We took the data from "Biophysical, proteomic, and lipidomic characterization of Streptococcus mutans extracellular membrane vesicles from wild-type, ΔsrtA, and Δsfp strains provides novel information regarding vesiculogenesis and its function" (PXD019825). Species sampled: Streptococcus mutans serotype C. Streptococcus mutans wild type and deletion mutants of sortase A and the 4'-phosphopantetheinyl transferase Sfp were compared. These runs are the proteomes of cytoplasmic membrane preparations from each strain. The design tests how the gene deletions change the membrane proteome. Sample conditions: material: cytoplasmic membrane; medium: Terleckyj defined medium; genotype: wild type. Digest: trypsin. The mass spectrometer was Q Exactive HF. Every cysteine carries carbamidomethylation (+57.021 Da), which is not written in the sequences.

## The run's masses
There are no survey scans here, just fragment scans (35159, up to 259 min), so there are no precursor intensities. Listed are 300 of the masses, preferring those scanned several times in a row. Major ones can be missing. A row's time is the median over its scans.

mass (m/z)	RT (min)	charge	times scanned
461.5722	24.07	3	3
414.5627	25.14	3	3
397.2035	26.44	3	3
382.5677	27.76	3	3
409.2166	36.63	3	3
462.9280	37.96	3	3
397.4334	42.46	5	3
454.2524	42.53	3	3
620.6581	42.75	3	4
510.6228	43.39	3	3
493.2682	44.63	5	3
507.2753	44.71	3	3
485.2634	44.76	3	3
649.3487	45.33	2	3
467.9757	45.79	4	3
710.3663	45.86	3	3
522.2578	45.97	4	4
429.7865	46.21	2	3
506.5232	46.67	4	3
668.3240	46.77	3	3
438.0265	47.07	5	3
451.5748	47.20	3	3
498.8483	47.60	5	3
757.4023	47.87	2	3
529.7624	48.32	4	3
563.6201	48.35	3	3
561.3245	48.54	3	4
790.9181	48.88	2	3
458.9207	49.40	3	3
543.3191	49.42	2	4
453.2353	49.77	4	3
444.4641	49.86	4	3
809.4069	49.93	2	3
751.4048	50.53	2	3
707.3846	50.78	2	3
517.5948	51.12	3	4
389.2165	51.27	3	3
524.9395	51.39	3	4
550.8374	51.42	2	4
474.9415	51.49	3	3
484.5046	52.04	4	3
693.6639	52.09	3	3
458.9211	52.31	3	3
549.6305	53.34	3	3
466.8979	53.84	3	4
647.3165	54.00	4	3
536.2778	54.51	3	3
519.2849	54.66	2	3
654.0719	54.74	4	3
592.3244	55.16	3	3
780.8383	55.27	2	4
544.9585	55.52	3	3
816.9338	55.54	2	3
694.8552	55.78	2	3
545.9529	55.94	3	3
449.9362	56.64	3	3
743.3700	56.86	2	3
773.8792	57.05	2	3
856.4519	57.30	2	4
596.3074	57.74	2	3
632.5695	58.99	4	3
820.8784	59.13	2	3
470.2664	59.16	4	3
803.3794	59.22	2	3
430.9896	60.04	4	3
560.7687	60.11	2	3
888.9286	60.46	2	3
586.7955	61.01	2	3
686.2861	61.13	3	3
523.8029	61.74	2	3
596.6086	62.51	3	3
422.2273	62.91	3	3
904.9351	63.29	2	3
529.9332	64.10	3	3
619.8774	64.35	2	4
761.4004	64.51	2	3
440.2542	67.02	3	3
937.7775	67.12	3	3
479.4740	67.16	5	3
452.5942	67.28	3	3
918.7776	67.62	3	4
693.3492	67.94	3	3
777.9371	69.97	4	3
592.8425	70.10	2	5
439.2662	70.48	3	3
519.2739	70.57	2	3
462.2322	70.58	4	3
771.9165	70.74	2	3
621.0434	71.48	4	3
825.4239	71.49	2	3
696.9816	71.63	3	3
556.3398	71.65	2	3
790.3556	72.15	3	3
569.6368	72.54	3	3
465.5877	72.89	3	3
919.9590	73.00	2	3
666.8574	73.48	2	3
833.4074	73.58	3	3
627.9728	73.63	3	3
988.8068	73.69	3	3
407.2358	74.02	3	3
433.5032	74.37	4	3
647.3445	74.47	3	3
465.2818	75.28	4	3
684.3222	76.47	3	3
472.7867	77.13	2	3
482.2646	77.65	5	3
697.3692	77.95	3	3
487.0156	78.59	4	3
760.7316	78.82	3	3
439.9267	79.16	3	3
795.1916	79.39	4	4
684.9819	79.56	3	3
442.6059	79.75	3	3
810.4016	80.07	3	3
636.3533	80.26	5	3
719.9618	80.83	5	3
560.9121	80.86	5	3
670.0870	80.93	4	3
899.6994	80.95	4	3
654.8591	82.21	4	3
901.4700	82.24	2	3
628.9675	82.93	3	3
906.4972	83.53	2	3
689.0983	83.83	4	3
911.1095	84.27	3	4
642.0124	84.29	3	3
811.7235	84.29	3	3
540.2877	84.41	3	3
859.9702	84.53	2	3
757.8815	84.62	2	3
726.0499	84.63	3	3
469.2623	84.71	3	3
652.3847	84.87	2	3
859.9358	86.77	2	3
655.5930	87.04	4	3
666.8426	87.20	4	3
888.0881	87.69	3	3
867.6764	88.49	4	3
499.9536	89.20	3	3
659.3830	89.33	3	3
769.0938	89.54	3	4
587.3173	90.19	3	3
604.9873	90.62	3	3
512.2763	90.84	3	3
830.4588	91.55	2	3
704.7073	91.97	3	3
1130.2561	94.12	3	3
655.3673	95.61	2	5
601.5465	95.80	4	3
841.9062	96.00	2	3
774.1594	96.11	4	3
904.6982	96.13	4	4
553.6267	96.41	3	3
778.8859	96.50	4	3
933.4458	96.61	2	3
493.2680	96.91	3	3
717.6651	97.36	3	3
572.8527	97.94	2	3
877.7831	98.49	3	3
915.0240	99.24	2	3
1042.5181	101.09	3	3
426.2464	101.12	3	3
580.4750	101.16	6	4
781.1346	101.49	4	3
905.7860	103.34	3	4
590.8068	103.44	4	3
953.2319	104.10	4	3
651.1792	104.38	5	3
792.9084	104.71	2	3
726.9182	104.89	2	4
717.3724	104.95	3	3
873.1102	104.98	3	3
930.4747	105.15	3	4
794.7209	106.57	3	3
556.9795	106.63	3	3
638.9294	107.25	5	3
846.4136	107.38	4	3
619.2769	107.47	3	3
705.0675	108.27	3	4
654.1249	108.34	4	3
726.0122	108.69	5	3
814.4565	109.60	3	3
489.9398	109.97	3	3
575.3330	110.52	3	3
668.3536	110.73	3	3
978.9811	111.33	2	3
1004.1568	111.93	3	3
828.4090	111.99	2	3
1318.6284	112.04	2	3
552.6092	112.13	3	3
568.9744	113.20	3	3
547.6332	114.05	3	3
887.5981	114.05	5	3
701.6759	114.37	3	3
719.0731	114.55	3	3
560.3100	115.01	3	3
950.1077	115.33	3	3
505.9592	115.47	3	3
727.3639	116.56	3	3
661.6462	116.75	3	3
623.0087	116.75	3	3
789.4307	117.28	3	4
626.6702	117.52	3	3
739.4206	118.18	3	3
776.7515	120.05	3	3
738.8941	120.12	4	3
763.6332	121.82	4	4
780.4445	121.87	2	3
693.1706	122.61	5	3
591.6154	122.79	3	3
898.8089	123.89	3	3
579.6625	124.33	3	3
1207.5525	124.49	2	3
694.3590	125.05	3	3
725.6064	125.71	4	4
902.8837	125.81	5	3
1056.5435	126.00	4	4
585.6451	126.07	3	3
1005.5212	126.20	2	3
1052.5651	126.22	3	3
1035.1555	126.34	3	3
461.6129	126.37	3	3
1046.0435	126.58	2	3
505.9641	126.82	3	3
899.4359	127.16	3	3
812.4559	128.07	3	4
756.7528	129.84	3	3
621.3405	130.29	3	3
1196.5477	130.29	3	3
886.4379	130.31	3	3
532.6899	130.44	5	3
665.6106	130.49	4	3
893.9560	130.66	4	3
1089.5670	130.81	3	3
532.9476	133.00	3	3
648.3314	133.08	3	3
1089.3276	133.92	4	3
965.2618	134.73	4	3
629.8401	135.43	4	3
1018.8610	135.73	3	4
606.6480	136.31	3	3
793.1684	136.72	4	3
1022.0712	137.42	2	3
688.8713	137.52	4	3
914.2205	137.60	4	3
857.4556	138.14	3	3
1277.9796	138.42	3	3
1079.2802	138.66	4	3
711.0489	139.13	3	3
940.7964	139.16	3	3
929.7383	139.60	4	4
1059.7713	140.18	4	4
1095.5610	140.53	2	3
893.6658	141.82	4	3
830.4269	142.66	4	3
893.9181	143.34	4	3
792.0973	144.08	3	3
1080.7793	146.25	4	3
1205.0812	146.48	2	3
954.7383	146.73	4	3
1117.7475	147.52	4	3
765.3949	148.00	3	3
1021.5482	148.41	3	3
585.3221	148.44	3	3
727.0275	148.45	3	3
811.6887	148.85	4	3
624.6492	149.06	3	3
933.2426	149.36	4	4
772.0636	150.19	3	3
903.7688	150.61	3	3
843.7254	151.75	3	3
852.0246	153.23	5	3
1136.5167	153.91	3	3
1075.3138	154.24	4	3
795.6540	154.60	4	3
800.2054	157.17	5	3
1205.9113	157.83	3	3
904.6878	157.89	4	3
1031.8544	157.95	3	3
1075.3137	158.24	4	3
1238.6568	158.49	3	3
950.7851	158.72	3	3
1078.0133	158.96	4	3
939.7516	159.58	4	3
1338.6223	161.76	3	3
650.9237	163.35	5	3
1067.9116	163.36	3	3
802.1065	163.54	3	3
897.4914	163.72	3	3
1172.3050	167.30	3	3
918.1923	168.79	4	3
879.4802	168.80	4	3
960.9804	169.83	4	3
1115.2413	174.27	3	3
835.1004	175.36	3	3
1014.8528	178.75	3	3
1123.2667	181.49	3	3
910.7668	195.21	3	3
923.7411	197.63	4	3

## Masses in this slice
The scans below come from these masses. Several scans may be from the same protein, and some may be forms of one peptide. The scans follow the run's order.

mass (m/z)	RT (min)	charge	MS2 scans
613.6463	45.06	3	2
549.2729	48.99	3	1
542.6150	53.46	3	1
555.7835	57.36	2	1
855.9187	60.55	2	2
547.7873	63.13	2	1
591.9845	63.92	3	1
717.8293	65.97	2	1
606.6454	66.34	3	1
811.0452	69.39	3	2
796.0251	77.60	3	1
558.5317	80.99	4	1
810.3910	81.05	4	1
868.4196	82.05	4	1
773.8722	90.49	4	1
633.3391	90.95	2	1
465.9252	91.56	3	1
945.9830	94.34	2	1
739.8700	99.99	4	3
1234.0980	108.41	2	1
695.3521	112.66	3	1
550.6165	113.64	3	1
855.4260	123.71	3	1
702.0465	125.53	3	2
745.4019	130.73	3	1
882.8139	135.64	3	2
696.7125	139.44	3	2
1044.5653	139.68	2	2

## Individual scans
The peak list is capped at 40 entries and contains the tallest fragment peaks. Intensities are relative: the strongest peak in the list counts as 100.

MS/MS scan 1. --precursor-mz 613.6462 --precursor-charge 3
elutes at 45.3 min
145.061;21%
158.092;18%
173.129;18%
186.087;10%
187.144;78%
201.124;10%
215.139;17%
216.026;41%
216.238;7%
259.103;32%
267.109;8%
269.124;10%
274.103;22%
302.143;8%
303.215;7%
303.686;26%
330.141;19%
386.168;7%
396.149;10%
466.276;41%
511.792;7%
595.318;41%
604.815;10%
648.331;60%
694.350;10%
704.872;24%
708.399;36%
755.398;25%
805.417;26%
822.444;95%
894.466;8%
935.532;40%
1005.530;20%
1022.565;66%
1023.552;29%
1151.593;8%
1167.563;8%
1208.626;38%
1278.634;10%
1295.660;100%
Proposed peptides:
1. GSNATISGESLNLEYRK (99%)
Protein: MFS transporter (IGS65_006205, A0AAX1K0G0)
Annotated peaks: {"b_2": 145.061, "NA-CO internal": 158.092, "IS-CO internal": 173.129, "NA internal": 186.087, "TI-CO internal": 187.144, "IS internal": 201.124, "TI internal": 215.139, "b_3": 259.103, "SGE internal": 274.103, "a_4": 302.143, "y_2": 303.215, "b_4": 330.141, "y_3": 466.276, "y_4": 595.318, "y_10 2+": 604.815, "y_11 2+": 648.331, "y_12 2+": 704.872, "y_5": 708.399, "y_13 2+": 755.398, "y_6-NH3": 805.417, "y_6": 822.444, "y_7": 935.532, "y_8-NH3": 1005.530, "y_8": 1022.565, "y_9": 1151.593, "y_10": 1208.626, "y_11-NH3": 1278.634, "y_11": 1295.660}

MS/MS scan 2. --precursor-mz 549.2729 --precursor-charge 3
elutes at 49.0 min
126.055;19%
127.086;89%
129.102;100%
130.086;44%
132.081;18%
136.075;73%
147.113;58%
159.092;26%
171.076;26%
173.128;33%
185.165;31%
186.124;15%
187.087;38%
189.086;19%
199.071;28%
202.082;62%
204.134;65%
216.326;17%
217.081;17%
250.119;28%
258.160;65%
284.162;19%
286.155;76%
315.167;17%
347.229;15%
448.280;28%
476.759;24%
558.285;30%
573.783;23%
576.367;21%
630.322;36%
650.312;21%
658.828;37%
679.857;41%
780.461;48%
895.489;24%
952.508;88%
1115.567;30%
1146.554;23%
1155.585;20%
Proposed peptides:
1. ESISNYGDGFKTSLK (99%)
Protein: MFS transporter (IGS65_006205, A0AAX1K0G0)
Annotated peaks: {"y_1-H2O": 129.102, "y_1-NH3": 130.086, "imm(Y)": 136.075, "y_1": 147.113, "a_2": 189.086, "b_2-H2O": 199.071, "SN internal": 202.082, "b_2": 217.081, "ISN internal": 315.167, "y_3": 347.229, "y_4": 448.280, "y_9 2+": 476.759, "y_10 2+": 558.285, "y_5": 576.367, "y_12-NH3 2+": 650.312, "y_12 2+": 658.828, "y_7": 780.461, "y_8": 895.489, "y_9": 952.508, "y_10": 1115.567}

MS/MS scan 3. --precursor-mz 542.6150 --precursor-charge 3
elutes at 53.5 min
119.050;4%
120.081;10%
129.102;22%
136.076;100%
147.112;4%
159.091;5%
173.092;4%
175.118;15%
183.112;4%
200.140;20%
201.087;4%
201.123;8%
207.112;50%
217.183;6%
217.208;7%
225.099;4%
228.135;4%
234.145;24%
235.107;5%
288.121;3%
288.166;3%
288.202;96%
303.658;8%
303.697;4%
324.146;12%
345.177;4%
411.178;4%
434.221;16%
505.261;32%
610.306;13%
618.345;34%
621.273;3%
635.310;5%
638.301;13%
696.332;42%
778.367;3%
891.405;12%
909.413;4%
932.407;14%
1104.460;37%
Proposed peptides:
1. NLWHSPSSVLAAESK (99%)
Protein: Transmembrane protein (SMU_2064c, Q8DRZ1)
Annotated peaks: {"y_1-H2O": 129.102, "y_1": 147.112, "imm(W)": 159.091, "y_3-H2O 2+": 173.092, "a_2": 200.140, "b_2": 228.135, "y_2": 234.145, "y_3-H2O": 345.177, "WHS internal": 411.178, "y_4": 434.221, "y_5": 505.261, "a_5": 610.306, "y_6": 618.345, "b_5-NH3": 621.273, "b_5": 638.301, "b_8-H2O": 891.405, "b_8": 909.413}

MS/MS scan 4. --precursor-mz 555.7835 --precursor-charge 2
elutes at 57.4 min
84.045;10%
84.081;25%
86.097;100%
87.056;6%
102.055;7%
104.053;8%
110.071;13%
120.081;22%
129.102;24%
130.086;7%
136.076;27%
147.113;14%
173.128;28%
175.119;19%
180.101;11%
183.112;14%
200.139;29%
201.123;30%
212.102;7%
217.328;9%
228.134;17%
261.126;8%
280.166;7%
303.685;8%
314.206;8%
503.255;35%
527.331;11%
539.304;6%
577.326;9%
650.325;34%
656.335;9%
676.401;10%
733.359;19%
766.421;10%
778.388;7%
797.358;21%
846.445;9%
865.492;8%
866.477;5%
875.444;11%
Proposed peptides:
1. SLIM[Oxidation]FPSGSR (99%)
Protein: 1-acyl-sn-glycerol-3-phosphate acyltransferase (IGS65_004875, A0AAX1K0J7)
Annotated peaks: {"imm(L/I)": 86.097, "imm(M)": 104.053, "imm(F)": 120.081, "a_2": 173.128, "y_1": 175.119, "b_2-H2O": 183.112, "b_2": 201.123, "IM[Oxidation] internal": 261.126, "b_3": 314.206, "y_5": 503.255, "y_6": 650.325, "y_7-CH4SO": 733.359, "y_7": 797.358, "y_8-CH4SO": 846.445}

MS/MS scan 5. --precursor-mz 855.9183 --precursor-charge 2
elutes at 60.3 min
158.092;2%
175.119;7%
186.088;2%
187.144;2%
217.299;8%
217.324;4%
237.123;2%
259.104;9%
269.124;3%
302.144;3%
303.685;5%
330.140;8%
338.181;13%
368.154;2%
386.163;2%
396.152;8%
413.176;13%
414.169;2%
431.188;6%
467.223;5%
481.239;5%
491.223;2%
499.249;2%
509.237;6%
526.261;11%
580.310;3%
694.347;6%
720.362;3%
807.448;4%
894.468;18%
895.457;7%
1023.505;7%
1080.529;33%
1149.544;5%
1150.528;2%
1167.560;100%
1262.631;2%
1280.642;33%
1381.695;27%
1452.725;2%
Relative to scan 1, the neutral mass is about 128.09 Da lighter. Shared peaks include scan 1's b_3 and b_4. Shifted by that mass: scan 1's y_2 to 175.119 (y_1 here), y_3 to 338.181 (y_2 here), y_4 to 467.223 (y_3 here), y_5 to 580.310 (y_4 here), y_6 to 694.347 (y_5 here).
Proposed peptides:
1. GSNATISGESLNLEYR (99%)
Protein: MFS transporter (IGS65_006205, A0AAX1K0G0)
Annotated peaks: {"y_1-NH3": 158.092, "y_1": 175.119, "NA internal": 186.088, "b_3": 259.104, "a_4": 302.144, "b_4": 330.140, "y_2": 338.181, "b_5-H2O": 413.176, "b_5": 431.188, "y_3": 467.223, "b_6-H2O": 526.261, "y_4": 580.310, "y_5": 694.347, "y_7": 894.468, "y_8": 1023.505, "y_9": 1080.529, "y_10-H2O": 1149.544, "y_10-NH3": 1150.528, "y_10": 1167.560, "y_11-H2O": 1262.631, "y_11": 1280.642, "y_12": 1381.695, "y_13": 1452.725}

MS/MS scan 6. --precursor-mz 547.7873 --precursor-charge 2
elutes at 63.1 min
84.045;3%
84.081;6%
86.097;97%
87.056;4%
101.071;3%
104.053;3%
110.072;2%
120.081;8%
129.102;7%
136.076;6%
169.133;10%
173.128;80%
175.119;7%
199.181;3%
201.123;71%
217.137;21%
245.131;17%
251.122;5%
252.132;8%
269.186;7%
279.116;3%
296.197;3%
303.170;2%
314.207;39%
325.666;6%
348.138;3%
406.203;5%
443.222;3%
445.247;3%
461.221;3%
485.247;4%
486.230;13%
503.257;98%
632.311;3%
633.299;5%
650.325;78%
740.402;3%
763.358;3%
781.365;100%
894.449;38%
Against scan 4, this peptide measures about 15.99 Da lighter. The peaks in common include scan 4's b_2, b_3, y_1, y_5 and y_6. Shifted by that mass: scan 4's y_7 to 781.365.
Proposed peptides:
1. SLIMFPSGSR (99%)
Protein: 1-acyl-sn-glycerol-3-phosphate acyltransferase (IGS65_004875, A0AAX1K0J7)
Annotated peaks: {"imm(L/I)": 86.097, "imm(M)": 104.053, "imm(F)": 120.081, "a_2": 173.128, "y_1": 175.119, "b_2": 201.123, "IM-CO internal": 217.137, "IM internal": 245.131, "MF-CO internal": 251.122, "y_5 2+": 252.132, "MF internal": 279.116, "b_3-H2O": 296.197, "b_3": 314.207, "y_6 2+": 325.666, "y_4": 406.203, "b_4": 445.247, "y_5-H2O": 485.247, "y_5-NH3": 486.230, "y_5": 503.257, "y_6-H2O": 632.311, "y_6-NH3": 633.299, "y_6": 650.325, "y_7-H2O": 763.358, "y_7": 781.365, "y_8": 894.449}

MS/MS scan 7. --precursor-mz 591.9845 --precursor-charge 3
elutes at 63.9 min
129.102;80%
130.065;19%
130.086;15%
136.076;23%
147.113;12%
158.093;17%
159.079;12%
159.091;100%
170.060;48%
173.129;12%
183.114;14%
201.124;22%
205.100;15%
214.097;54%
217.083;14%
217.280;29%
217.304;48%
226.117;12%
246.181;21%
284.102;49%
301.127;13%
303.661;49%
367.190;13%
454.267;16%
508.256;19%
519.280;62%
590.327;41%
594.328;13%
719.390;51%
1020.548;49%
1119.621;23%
Proposed peptides:
1. WNPEKVTSLSLSGEVK (90%)
Protein: Transmembrane protein (SMU_2064c, Q8DRZ1)
Annotated peaks: {"y_1-H2O": 129.102, "y_1-NH3": 130.086, "y_1": 147.113, "imm(W)": 159.091, "VT-CO internal": 173.129, "VT internal": 201.124, "y_2": 246.181, "b_2-NH3": 284.102, "b_2": 301.127, "PEKV internal": 454.267, "y_5": 519.280, "y_7": 719.390, "y_10": 1020.548, "y_11": 1119.621}

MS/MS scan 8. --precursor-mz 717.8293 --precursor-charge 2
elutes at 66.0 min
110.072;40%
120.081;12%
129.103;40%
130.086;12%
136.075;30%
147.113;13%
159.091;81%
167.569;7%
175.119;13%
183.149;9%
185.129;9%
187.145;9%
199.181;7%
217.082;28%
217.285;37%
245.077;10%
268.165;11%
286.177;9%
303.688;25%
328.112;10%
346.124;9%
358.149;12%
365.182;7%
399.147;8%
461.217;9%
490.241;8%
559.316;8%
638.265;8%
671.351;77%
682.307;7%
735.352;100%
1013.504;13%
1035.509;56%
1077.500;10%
Proposed peptides:
1. NGWDNLPICM[Oxidation]AK (90%)
Protein: Formate--tetrahydrofolate ligase (fhs, Q59925)
Annotated peaks: {"y_1-H2O": 129.103, "y_1-NH3": 130.086, "y_1": 147.113, "imm(W)": 159.091, "b_3": 358.149, "y_3": 365.182, "y_4-CH4SO": 461.217, "y_6-CH4SO": 671.351, "y_6": 735.352, "y_9-CH4SO": 1013.504, "y_9": 1077.500}

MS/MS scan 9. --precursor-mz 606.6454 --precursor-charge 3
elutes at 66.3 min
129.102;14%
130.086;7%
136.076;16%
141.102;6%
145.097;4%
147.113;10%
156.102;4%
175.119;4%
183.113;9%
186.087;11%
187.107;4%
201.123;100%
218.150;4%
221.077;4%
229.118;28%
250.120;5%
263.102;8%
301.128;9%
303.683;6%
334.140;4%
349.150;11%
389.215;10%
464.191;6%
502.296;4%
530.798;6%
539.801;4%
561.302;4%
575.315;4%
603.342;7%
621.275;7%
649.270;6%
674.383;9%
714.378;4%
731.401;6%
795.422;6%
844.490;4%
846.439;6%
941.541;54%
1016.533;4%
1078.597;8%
Proposed peptides:
1. DLANYYHPIQTLGNAK (99%)
Protein: Transmembrane protein (SMU_2064c, Q8DRZ1)
Annotated peaks: {"y_1-H2O": 129.102, "y_1-NH3": 130.086, "imm(Y)": 136.076, "y_1": 147.113, "AN internal": 186.087, "a_2": 201.123, "y_2": 218.150, "b_2": 229.118, "YH internal": 301.128, "ANY internal": 349.150, "y_4": 389.215, "YYH internal": 464.191, "y_5": 502.296, "y_10-H2O 2+": 530.798, "y_10 2+": 539.801, "y_6": 603.342, "y_7-NH3": 714.378, "y_7": 731.401, "y_8": 844.490, "y_9": 941.541, "y_10": 1078.597}

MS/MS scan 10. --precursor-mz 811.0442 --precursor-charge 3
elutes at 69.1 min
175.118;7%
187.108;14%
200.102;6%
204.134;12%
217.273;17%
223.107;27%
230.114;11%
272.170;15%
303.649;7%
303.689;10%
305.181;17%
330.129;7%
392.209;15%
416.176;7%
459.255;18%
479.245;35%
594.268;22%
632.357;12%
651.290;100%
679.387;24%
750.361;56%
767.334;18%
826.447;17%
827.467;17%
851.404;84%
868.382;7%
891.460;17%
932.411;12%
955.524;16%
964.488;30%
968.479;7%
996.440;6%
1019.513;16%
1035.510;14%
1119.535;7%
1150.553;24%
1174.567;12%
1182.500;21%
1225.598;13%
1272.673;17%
Proposed peptides:
1. SYKSDWTQADVDALTVGDSSTGK (99%)
Protein: MFS transporter (IGS65_006205, A0AAX1K0G0)
Annotated peaks: {"y_2-NH3": 187.108, "QA internal": 200.102, "y_2": 204.134, "a_2": 223.107, "TQ internal": 230.114, "y_3": 305.181, "DVD internal": 330.129, "y_4": 392.209, "TQAD internal": 416.176, "y_5": 479.245, "y_6": 594.268, "y_7": 651.290, "y_8": 750.361, "b_6": 767.334, "y_9": 851.404, "b_7": 868.382, "y_10": 964.488, "b_8": 996.440, "y_12": 1150.553, "b_10": 1182.500}

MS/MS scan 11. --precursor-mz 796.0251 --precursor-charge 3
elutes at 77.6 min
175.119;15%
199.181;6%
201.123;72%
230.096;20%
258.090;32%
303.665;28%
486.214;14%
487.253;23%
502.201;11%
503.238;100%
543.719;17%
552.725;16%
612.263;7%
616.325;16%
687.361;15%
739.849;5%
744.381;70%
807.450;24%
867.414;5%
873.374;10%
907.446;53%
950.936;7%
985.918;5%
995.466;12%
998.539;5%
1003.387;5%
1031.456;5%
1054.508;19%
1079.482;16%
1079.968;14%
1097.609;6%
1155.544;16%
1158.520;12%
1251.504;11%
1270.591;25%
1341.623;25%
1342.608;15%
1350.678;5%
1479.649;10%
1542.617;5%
Proposed peptides:
1. DIPCYGTTHADTFYGAIPCAR (99%)
Protein: L-ribulose-5-phosphate 4-epimerase (IGS65_006485, A0AAX1K0T5)
Annotated peaks: {"y_1": 175.119, "a_2": 201.123, "PC-CO internal": 230.096, "PC internal": 258.090, "y_4-NH3": 486.214, "y_4": 503.238, "y_5": 616.325, "y_6": 687.361, "y_13 2+": 739.849, "y_7": 744.381, "y_8": 907.446, "y_17 2+": 950.936, "y_9": 1054.508, "y_19 2+": 1079.482, "y_11": 1270.591, "y_12": 1341.623}

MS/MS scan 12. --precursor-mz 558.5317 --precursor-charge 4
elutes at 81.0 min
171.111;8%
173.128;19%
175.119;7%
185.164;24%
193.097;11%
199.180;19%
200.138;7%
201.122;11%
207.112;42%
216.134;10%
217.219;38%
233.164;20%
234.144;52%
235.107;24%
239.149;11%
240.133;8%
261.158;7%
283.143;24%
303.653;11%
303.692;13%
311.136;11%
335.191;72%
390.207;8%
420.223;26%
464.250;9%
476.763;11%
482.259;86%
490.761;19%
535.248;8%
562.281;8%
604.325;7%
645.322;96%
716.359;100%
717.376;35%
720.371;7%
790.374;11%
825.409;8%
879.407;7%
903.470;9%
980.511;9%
Proposed peptides:
1. KQYN[Deamidated]GKFILSDGYAYFTSK (98%)
Protein: MFS transporter (IGS65_006205, A0AAX1K0G0)
Annotated peaks: {"LS-CO internal": 173.128, "LS internal": 201.122, "YA-CO internal": 207.112, "y_2-H2O": 216.134, "FI-CO internal": 233.164, "y_2": 234.144, "YA internal": 235.107, "b_2-H2O": 239.149, "b_2-NH3": 240.133, "FI internal": 261.158, "YF-CO internal": 283.143, "YF internal": 311.136, "y_3": 335.191, "b_3": 420.223, "y_4-H2O": 464.250, "y_4": 482.259, "b_8 2+": 490.761, "b_4": 535.248, "y_5": 645.322, "y_6": 716.359, "b_6": 720.371, "b_8": 980.511}

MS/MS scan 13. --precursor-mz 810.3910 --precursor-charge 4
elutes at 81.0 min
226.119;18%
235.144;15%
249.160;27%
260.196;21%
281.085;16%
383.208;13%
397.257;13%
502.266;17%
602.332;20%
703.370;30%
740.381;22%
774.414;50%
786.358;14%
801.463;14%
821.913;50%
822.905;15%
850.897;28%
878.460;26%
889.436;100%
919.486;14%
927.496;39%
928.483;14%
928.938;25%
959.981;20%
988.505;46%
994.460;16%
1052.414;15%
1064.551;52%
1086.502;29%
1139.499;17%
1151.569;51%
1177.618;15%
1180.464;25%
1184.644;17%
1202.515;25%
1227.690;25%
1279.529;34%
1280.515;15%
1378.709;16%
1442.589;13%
Proposed peptides:
1. LTWTPQDNNSYYLYSSQIHSTDLNHLK (90%)
Protein: Transmembrane protein (SMU_2064c, Q8DRZ1)
Annotated peaks: {"y_2": 260.196, "b_3-H2O": 383.208, "y_3": 397.257, "b_4": 502.266, "y_13 2+": 740.381, "y_14 2+": 821.913, "y_15 2+": 878.460, "y_8": 927.496, "y_16 2+": 959.981, "y_9": 1064.551, "b_10-H2O": 1139.499, "y_10": 1177.618}

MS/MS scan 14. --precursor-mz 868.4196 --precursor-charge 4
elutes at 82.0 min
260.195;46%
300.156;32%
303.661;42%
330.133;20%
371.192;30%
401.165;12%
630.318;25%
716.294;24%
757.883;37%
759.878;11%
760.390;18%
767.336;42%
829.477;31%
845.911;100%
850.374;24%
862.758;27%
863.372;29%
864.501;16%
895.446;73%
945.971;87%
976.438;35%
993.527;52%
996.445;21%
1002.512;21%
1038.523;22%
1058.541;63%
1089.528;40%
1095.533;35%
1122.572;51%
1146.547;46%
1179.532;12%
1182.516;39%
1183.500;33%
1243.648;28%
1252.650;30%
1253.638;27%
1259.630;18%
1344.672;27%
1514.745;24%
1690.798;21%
Relative to scan 10, this peptide measures about 1039.54 Da heavier. Shared peaks include scan 10's b_6, b_8 and b_10. Moved by the same mass: scan 10's y_2 to 1243.648 (y_12 here), y_7 to 1690.798 (y_17 here).
Proposed peptides:
1. SYKSDWTQADVDALTVGDSSTGKGGDNLNEVLK (90%)
Protein: MFS transporter (IGS65_006205, A0AAX1K0G0)
Annotated peaks: {"y_2": 260.195, "DAL internal": 300.156, "ADVD internal": 401.165, "y_15 2+": 759.878, "b_6": 767.336, "y_7": 829.477, "y_17 2+": 845.911, "b_7-H2O": 850.374, "y_18 2+": 895.446, "y_19 2+": 945.971, "y_20-H2O 2+": 993.527, "b_8": 996.445, "y_20 2+": 1002.512, "y_10": 1058.541, "y_22 2+": 1095.533, "b_10": 1182.516, "y_12": 1243.648, "y_17": 1690.798}
Another precursor seems to contribute: NRDQSDFILGPTHEETFTNLIR (3+, m/z 868.43): b_6 716.294, b_8 976.438, b_9 1089.528, y_9 1122.572, b_10 1146.547, y_10 1259.630, y_13 1514.745

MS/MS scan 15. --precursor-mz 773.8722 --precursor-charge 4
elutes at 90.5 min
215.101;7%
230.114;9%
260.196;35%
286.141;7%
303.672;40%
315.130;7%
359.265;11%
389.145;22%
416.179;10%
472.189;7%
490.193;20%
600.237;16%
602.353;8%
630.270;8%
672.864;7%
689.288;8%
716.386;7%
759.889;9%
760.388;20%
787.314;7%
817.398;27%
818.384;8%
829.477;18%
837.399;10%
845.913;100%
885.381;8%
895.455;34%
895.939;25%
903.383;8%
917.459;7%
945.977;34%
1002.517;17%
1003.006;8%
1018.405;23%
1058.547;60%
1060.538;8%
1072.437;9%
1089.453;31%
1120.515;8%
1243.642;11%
Relative to scan 14, the neutral mass is about 378.19 Da lighter. Shared peaks include scan 14's y_7, y_10, y_12, y_15 2+, y_17 2+, y_18 2+, y_19 2+ and y_20 2+. Shifted by that mass: that scan's b_6 to 389.145 (b_3 here).
Proposed peptides:
1. SDWTQADVDALTVGDSSTGKGGDNLNEVLK (99%)
Protein: MFS transporter (IGS65_006205, A0AAX1K0G0)
Annotated peaks: {"DV internal": 215.101, "TQ internal": 230.114, "y_2": 260.196, "ADV internal": 286.141, "QAD internal": 315.130, "y_3": 359.265, "b_3": 389.145, "TQAD internal": 416.179, "b_4-H2O": 472.189, "b_4": 490.193, "b_5-H2O": 600.237, "y_5": 602.353, "y_13 2+": 672.864, "b_6": 689.288, "y_14 2+": 716.386, "y_15 2+": 759.889, "y_16 2+": 817.398, "y_7": 829.477, "y_17-NH3 2+": 837.399, "y_17 2+": 845.913, "b_8-H2O": 885.381, "y_18 2+": 895.455, "b_8": 903.383, "y_19 2+": 945.977, "y_20 2+": 1002.517, "b_9": 1018.405, "y_10": 1058.547, "b_10-NH3": 1072.437, "b_10": 1089.453, "y_12": 1243.642}

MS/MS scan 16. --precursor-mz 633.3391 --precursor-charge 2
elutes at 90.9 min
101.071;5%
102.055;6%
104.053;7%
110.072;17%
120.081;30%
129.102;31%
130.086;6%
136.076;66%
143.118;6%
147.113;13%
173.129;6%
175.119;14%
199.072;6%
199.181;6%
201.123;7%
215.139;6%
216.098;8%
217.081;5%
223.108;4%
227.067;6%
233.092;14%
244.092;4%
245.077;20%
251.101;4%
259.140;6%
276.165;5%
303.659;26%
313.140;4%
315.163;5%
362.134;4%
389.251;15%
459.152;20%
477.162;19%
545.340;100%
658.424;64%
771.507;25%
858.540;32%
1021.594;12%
Proposed peptides:
1. EDYSLLGVITR (99%)
Protein: CBS-HotDog domain-containing transcription factor SpxR (spxR, A0AAX1K305)
Annotated peaks: {"a_1": 102.055, "imm(Y)": 136.076, "SL-CO internal": 173.129, "y_1": 175.119, "SL internal": 201.123, "IT internal": 215.139, "a_2": 217.081, "YS-CO internal": 223.108, "b_2-H2O": 227.067, "YS-H2O internal": 233.092, "b_2": 245.077, "YS internal": 251.101, "y_2-NH3": 259.140, "y_2": 276.165, "y_3": 389.251, "b_4-H2O": 477.162, "y_5": 545.340, "y_6": 658.424, "y_7": 771.507, "y_8": 858.540, "y_9": 1021.594}

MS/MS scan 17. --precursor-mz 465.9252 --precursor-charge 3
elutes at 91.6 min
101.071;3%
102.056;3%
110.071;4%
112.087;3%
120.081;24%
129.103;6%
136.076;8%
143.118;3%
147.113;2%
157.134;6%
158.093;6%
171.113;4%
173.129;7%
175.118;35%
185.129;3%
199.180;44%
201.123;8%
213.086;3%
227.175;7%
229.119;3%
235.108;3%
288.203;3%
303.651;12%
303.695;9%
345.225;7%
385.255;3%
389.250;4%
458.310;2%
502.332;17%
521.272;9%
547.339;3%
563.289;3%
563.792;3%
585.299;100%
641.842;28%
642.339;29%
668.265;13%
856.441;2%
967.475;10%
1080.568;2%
Proposed peptides:
1. LLGAPTGFDITIR with a sodium ion in place of a proton (+21.982 Da) (unlocalised) (90%)
Protein: Formate--tetrahydrofolate ligase (fhs, Q59925)
Annotated peaks: {"imm(R-NH3)": 112.087, "imm(F)": 120.081, "LG-CO internal": 143.118, "y_1-NH3": 158.093, "LG internal": 171.113, "y_1": 175.118, "a_2": 199.180, "b_2": 227.175, "y_2": 288.203, "y_3": 389.250, "y_4": 502.332, "y_9 2+": 521.272, "y_11 2+": 585.299, "y_12 2+": 641.842, "y_12 2+ isotope": 642.339}

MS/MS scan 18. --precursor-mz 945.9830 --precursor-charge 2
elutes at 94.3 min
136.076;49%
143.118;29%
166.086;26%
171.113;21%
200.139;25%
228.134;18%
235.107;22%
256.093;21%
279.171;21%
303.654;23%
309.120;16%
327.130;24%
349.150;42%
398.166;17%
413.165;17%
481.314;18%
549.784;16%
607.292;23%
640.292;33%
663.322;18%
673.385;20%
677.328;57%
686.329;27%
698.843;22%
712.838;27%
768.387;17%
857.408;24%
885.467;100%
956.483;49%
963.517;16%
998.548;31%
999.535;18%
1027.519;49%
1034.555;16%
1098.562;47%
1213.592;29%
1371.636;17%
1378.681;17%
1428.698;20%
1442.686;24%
Proposed peptides:
1. KPAALNM[Oxidation]DVAADGTALGLF (99%)
Protein: Formate--tetrahydrofolate ligase (fhs, Q59925)
Annotated peaks: {"VA-CO internal": 143.118, "y_1": 166.086, "VA internal": 171.113, "LN-CO internal": 200.139, "LN internal": 228.134, "y_2": 279.171, "b_5": 481.314, "b_11 2+": 549.784, "b_12 2+": 607.292, "b_14-H2O 2+": 677.328, "b_14 2+": 686.329, "b_15-H2O 2+": 712.838, "b_8": 857.408, "b_9": 956.483, "b_10-CH4SO": 963.517, "b_10": 1027.519, "y_11": 1034.555, "b_11": 1098.562, "b_12": 1213.592, "b_14": 1371.636, "b_15": 1442.686}

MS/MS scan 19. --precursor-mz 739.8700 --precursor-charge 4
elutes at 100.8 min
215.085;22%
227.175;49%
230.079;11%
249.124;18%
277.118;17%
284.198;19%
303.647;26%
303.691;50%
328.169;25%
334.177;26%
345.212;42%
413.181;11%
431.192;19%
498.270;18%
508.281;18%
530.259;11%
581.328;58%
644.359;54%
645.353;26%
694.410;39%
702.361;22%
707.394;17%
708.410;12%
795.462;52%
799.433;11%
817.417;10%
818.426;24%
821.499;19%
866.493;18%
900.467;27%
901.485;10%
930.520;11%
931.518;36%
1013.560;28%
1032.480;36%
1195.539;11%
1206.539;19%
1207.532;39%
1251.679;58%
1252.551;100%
Proposed peptides:
1. LGYVSLEFAQQSNDDYLLTYKYPTK (90%)
Protein: MFS transporter (IGS65_006205, A0AAX1K0G0)
Annotated peaks: {"b_3": 334.177, "y_3": 345.212, "y_4": 508.281, "y_10 2+": 645.353, "y_6": 799.433, "y_13 2+": 817.417, "y_7": 900.467, "y_8": 1013.560}
Another precursor seems to contribute: LIGYNTDGFGFFK (2+, m/z 739.87): b_2 227.175, b_3 284.198, y_4 498.270, y_6 702.361, y_9 1032.480, y_10 1195.539, y_11 1252.551

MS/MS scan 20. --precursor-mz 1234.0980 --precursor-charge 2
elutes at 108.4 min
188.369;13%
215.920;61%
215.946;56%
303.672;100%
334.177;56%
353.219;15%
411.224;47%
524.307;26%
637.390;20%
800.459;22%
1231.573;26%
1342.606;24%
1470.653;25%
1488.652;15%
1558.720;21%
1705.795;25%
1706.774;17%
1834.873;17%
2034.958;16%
Proposed peptides:
1. LGYVSLEFAQQSNDDYLLTYK (90%)
Protein: MFS transporter (IGS65_006205, A0AAX1K0G0)
Annotated peaks: {"b_3": 334.177, "y_3": 411.224, "y_4": 524.307, "y_5": 637.390, "y_6": 800.459, "y_10": 1231.573, "y_11-NH3": 1342.606, "y_12-NH3": 1470.653, "y_13": 1558.720, "y_14": 1705.795, "y_15": 1834.873, "y_17": 2034.958}

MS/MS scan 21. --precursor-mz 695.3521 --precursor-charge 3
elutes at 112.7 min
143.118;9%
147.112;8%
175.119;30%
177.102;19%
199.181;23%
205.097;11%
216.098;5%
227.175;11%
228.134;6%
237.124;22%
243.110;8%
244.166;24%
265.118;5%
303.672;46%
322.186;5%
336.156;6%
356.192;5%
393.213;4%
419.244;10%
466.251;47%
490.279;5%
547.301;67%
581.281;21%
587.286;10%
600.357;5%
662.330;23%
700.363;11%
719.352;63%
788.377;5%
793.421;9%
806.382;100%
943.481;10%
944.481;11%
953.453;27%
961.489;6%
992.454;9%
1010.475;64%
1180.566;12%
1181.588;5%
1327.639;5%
Proposed peptides:
1. LLENTSVFGLGFSGDGAMLR (99%)
Protein: Transmembrane protein (SMU_2064c, Q8DRZ1)
Annotated peaks: {"y_1": 175.119, "FG-CO internal": 177.102, "a_2": 199.181, "FG internal": 205.097, "NT internal": 216.098, "b_2": 227.175, "GLG internal": 228.134, "y_3": 419.244, "y_4": 490.279, "y_5": 547.301, "y_6": 662.330, "y_7": 719.352, "y_8-H2O": 788.377, "y_8": 806.382, "b_9-H2O": 943.481, "b_9-NH3": 944.481, "y_9": 953.453, "b_9": 961.489, "y_10-H2O": 992.454, "y_10": 1010.475, "y_12": 1180.566, "y_13": 1327.639}

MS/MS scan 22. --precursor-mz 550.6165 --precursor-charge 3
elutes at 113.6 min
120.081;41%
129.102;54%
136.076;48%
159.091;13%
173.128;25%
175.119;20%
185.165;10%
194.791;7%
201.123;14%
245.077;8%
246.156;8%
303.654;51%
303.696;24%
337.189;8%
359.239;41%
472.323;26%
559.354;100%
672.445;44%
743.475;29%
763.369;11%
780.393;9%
Proposed peptides:
1. EGLSFDEEALSLIAR (99%)
Protein: DNA-directed DNA polymerase (dnaX, A0AAX1K2P3)
Annotated peaks: {"imm(F)": 120.081, "LS-CO internal": 173.128, "y_1": 175.119, "LS internal": 201.123, "DE internal": 245.077, "y_2": 246.156, "y_3": 359.239, "y_4": 472.323, "y_5": 559.354, "y_6": 672.445, "y_7": 743.475}

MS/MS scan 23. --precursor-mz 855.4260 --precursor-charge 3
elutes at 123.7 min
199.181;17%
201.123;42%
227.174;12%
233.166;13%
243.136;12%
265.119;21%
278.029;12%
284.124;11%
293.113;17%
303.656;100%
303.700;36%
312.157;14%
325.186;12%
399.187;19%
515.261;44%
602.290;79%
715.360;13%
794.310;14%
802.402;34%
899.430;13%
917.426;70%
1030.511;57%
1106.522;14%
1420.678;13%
Proposed peptides:
1. EYLEALKGSWNEILDSISPQDR at M+1 (85%)
Protein: DNA-directed DNA polymerase (dnaX, A0AAX1K2P3)
Annotated peaks: {"IL-CO internal": 199.181, "SI internal": 201.123, "IL internal": 227.174, "LE internal": 243.136, "a_2": 265.119, "b_2": 293.113, "y_4": 515.261, "y_5": 602.290, "y_6": 715.360, "y_7": 802.402, "y_8-H2O": 899.430, "y_8": 917.426, "y_9": 1030.511, "b_12": 1420.678}

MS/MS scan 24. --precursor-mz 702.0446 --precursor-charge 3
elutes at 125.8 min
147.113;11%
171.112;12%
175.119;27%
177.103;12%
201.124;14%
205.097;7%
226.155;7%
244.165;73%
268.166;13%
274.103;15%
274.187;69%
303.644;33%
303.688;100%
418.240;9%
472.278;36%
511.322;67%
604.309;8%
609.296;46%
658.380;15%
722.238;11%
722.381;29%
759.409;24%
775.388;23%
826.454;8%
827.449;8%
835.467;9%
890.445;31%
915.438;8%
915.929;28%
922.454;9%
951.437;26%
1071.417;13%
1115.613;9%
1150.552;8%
Proposed peptides:
1. LGAGFIVALTGDVMTM[Oxidation]PGLPK (85%)
Protein: Formate--tetrahydrofolate ligase (fhs, Q59925)
Annotated peaks: {"y_1": 147.113, "b_2": 171.112, "y_2-H2O": 226.155, "y_2": 244.165, "PGL internal": 268.166, "TGD internal": 274.103, "y_5": 511.322, "y_7": 759.409, "y_8": 890.445, "b_12": 1115.613}

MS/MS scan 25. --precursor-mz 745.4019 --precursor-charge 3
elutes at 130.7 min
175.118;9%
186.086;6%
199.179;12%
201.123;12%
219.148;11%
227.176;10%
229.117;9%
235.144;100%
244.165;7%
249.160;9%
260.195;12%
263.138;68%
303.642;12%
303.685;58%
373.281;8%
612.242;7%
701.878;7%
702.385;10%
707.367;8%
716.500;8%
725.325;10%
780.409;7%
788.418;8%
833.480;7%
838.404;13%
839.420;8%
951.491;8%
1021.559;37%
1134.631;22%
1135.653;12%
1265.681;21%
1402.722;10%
Proposed peptides:
1. VYIIDEVHMLSTGAFNALLK (90%)
Protein: DNA-directed DNA polymerase (dnaX, A0AAX1K2P3)
Annotated peaks: {"NA internal": 186.086, "II-CO internal": 199.179, "LS internal": 201.123, "II internal": 227.176, "ID internal": 229.117, "a_2": 235.144, "y_2": 260.195, "b_2": 263.138, "y_3": 373.281, "y_13 2+": 701.878, "y_13 2+ isotope": 702.385, "y_8": 833.480, "b_8-H2O": 951.491, "y_10": 1021.559, "y_11": 1134.631, "y_12": 1265.681, "y_13": 1402.722}

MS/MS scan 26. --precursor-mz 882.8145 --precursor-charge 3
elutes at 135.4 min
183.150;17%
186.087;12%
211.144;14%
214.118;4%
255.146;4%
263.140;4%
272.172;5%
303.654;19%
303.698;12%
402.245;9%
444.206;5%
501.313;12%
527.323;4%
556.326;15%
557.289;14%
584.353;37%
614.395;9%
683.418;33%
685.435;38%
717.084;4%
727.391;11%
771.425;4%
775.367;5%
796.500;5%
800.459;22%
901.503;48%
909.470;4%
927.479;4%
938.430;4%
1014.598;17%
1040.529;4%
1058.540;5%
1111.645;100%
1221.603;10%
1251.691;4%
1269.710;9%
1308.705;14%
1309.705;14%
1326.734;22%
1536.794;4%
Proposed peptides:
1. LGLPSSTAISMYVGGTPLTDALVNLR (99%)
Protein: Transmembrane protein (SMU_2064c, Q8DRZ1)
Annotated peaks: {"LP-CO internal": 183.150, "LP internal": 211.144, "VN internal": 214.118, "YV internal": 263.140, "y_3": 402.245, "PSSTA internal": 444.206, "y_4": 501.313, "y_10 2+": 556.326, "PSSTAI internal": 557.289, "y_5": 614.395, "y_6": 685.435, "b_8": 727.391, "y_7": 800.459, "y_8": 901.503, "y_9": 1014.598, "b_11-H2O": 1040.529, "b_11": 1058.540, "y_10": 1111.645, "b_12": 1221.603, "y_12-H2O": 1251.691, "y_12": 1269.710, "y_13-H2O": 1308.705, "y_13-NH3": 1309.705, "y_13": 1326.734}

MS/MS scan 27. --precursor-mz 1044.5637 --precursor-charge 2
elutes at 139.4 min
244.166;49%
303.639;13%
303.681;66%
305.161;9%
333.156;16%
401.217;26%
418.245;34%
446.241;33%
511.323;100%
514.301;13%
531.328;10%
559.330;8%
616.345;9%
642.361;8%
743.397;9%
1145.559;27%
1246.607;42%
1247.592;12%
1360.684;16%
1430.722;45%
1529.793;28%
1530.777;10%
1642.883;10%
Proposed peptides:
1. LGAGFIVALTGDVMTMPGLPK (90%)
Protein: Formate--tetrahydrofolate ligase (fhs, Q59925)
Annotated peaks: {"y_2": 244.166, "GAGF internal": 333.156, "a_5": 418.245, "b_5": 446.241, "y_5": 511.323, "a_6": 531.328, "b_6": 559.330, "y_6": 642.361, "y_11": 1145.559, "y_12": 1246.607, "y_14": 1430.722, "y_15": 1529.793, "y_16": 1642.883}

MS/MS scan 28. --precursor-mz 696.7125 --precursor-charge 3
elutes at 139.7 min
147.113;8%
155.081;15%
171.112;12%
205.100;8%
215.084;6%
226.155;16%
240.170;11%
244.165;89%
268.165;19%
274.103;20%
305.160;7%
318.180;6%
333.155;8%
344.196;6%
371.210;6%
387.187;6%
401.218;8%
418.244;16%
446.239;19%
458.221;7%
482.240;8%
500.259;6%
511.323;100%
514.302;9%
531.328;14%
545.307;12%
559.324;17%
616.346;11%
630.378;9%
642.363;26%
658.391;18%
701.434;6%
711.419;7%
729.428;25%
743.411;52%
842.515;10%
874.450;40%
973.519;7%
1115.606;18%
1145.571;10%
Same neutral mass as scan 27, at another charge and at about the same time. Shared peaks include that scan's b_5, b_6, y_2, y_5, y_6 and y_11.
Proposed peptides:
1. LGAGFIVALTGDVMTMPGLPK (99%)
Protein: Formate--tetrahydrofolate ligase (fhs, Q59925)
Annotated peaks: {"y_1": 147.113, "PG internal": 155.081, "b_2": 171.112, "y_2-H2O": 226.155, "y_2": 244.165, "PGL internal": 268.165, "TGD internal": 274.103, "GFI internal": 318.180, "GAGF internal": 333.155, "LTGD internal": 387.187, "a_5": 418.244, "b_5": 446.239, "y_5": 511.323, "a_6": 531.328, "b_6": 559.324, "y_6": 642.363, "b_7": 658.391, "a_8": 701.434, "b_8-H2O": 711.419, "b_8": 729.428, "y_7": 743.411, "b_9": 842.515, "y_8": 874.450, "y_9": 973.519, "b_12": 1115.606, "y_11": 1145.571}

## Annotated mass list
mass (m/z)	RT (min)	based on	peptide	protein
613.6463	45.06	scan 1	GSNATISGESLNLEYRK	MFS transporter (A0AAX1K0G0)
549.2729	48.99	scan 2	ESISNYGDGFKTSLK	MFS transporter (A0AAX1K0G0)
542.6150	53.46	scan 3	NLWHSPSSVLAAESK	Transmembrane protein (Q8DRZ1)
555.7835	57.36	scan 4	SLIM[Oxidation]FPSGSR	1-acyl-sn-glycerol-3-phosphate acyltransferase (A0AAX1K0J7)
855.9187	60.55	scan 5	GSNATISGESLNLEYR	MFS transporter (A0AAX1K0G0)
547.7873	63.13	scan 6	SLIMFPSGSR	1-acyl-sn-glycerol-3-phosphate acyltransferase (A0AAX1K0J7)
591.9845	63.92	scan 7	WNPEKVTSLSLSGEVK	Transmembrane protein (Q8DRZ1)
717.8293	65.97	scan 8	NGWDNLPICM[Oxidation]AK	fhs
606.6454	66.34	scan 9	DLANYYHPIQTLGNAK	Transmembrane protein (Q8DRZ1)
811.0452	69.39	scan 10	SYKSDWTQADVDALTVGDSSTGK	MFS transporter (A0AAX1K0G0)
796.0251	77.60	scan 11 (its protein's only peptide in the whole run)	DIPCYGTTHADTFYGAIPCAR	L-ribulose-5-phosphate 4-epimerase (A0AAX1K0T5) (rests on one peptide)
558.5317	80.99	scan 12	KQYN[Deamidated]GKFILSDGYAYFTSK	MFS transporter (A0AAX1K0G0)
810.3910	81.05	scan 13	LTWTPQDNNSYYLYSSQIHSTDLNHLK	Transmembrane protein (Q8DRZ1)
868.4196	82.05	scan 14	SYKSDWTQADVDALTVGDSSTGKGGDNLNEVLK	MFS transporter (A0AAX1K0G0)
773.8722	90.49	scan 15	SDWTQADVDALTVGDSSTGKGGDNLNEVLK	MFS transporter (A0AAX1K0G0)
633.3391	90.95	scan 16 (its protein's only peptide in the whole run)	EDYSLLGVITR	spxR (rests on one peptide)
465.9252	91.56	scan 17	LLGAPTGFDITIR with a sodium ion in place of a proton (+21.982 Da) (unlocalised)	fhs
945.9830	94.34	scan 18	KPAALNM[Oxidation]DVAADGTALGLF	fhs
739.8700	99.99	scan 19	LGYVSLEFAQQSNDDYLLTYKYPTK	MFS transporter (A0AAX1K0G0)
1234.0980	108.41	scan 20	LGYVSLEFAQQSNDDYLLTYK	MFS transporter (A0AAX1K0G0)
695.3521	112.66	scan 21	LLENTSVFGLGFSGDGAMLR	Transmembrane protein (Q8DRZ1)
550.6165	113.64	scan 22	EGLSFDEEALSLIAR	dnaX
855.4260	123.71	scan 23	EYLEALKGSWNEILDSISPQDR at M+1	dnaX
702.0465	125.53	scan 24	LGAGFIVALTGDVMTM[Oxidation]PGLPK	fhs
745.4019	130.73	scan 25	VYIIDEVHMLSTGAFNALLK	dnaX
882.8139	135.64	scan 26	LGLPSSTAISMYVGGTPLTDALVNLR	Transmembrane protein (Q8DRZ1)
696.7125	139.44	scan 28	LGAGFIVALTGDVMTMPGLPK	fhs
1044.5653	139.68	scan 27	LGAGFIVALTGDVMTMPGLPK	fhs

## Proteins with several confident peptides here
- Scans 1, 2, 5, 10, 12, 14, 15, 19 and 20: 9 peptides of MFS transporter (IGS65_006205, A0AAX1K0G0). These scans cover residues 258-274, 290-308, 317-349, 359-373 and 387-411 of its 411 residues.
- Scans 3, 7, 9, 13, 21 and 26: 6 peptides of Transmembrane protein (SMU_2064c, Q8DRZ1). These scans cover residues 520-534, 589-614, 629-664, 729-755 and 825-840 of its 932 residues.
- Scans 8, 17, 18, 24, 27 and 28: 4 peptides of Formate--tetrahydrofolate ligase (fhs, Q59925). These scans cover residues 477-488, 499-511 and 517-556 of its 556 residues.
- Scans 22, 23 and 25: 3 peptides of DNA-directed DNA polymerase (dnaX, A0AAX1K2P3). These scans cover residues 121-140, 193-207 and 429-450 of its 558 residues.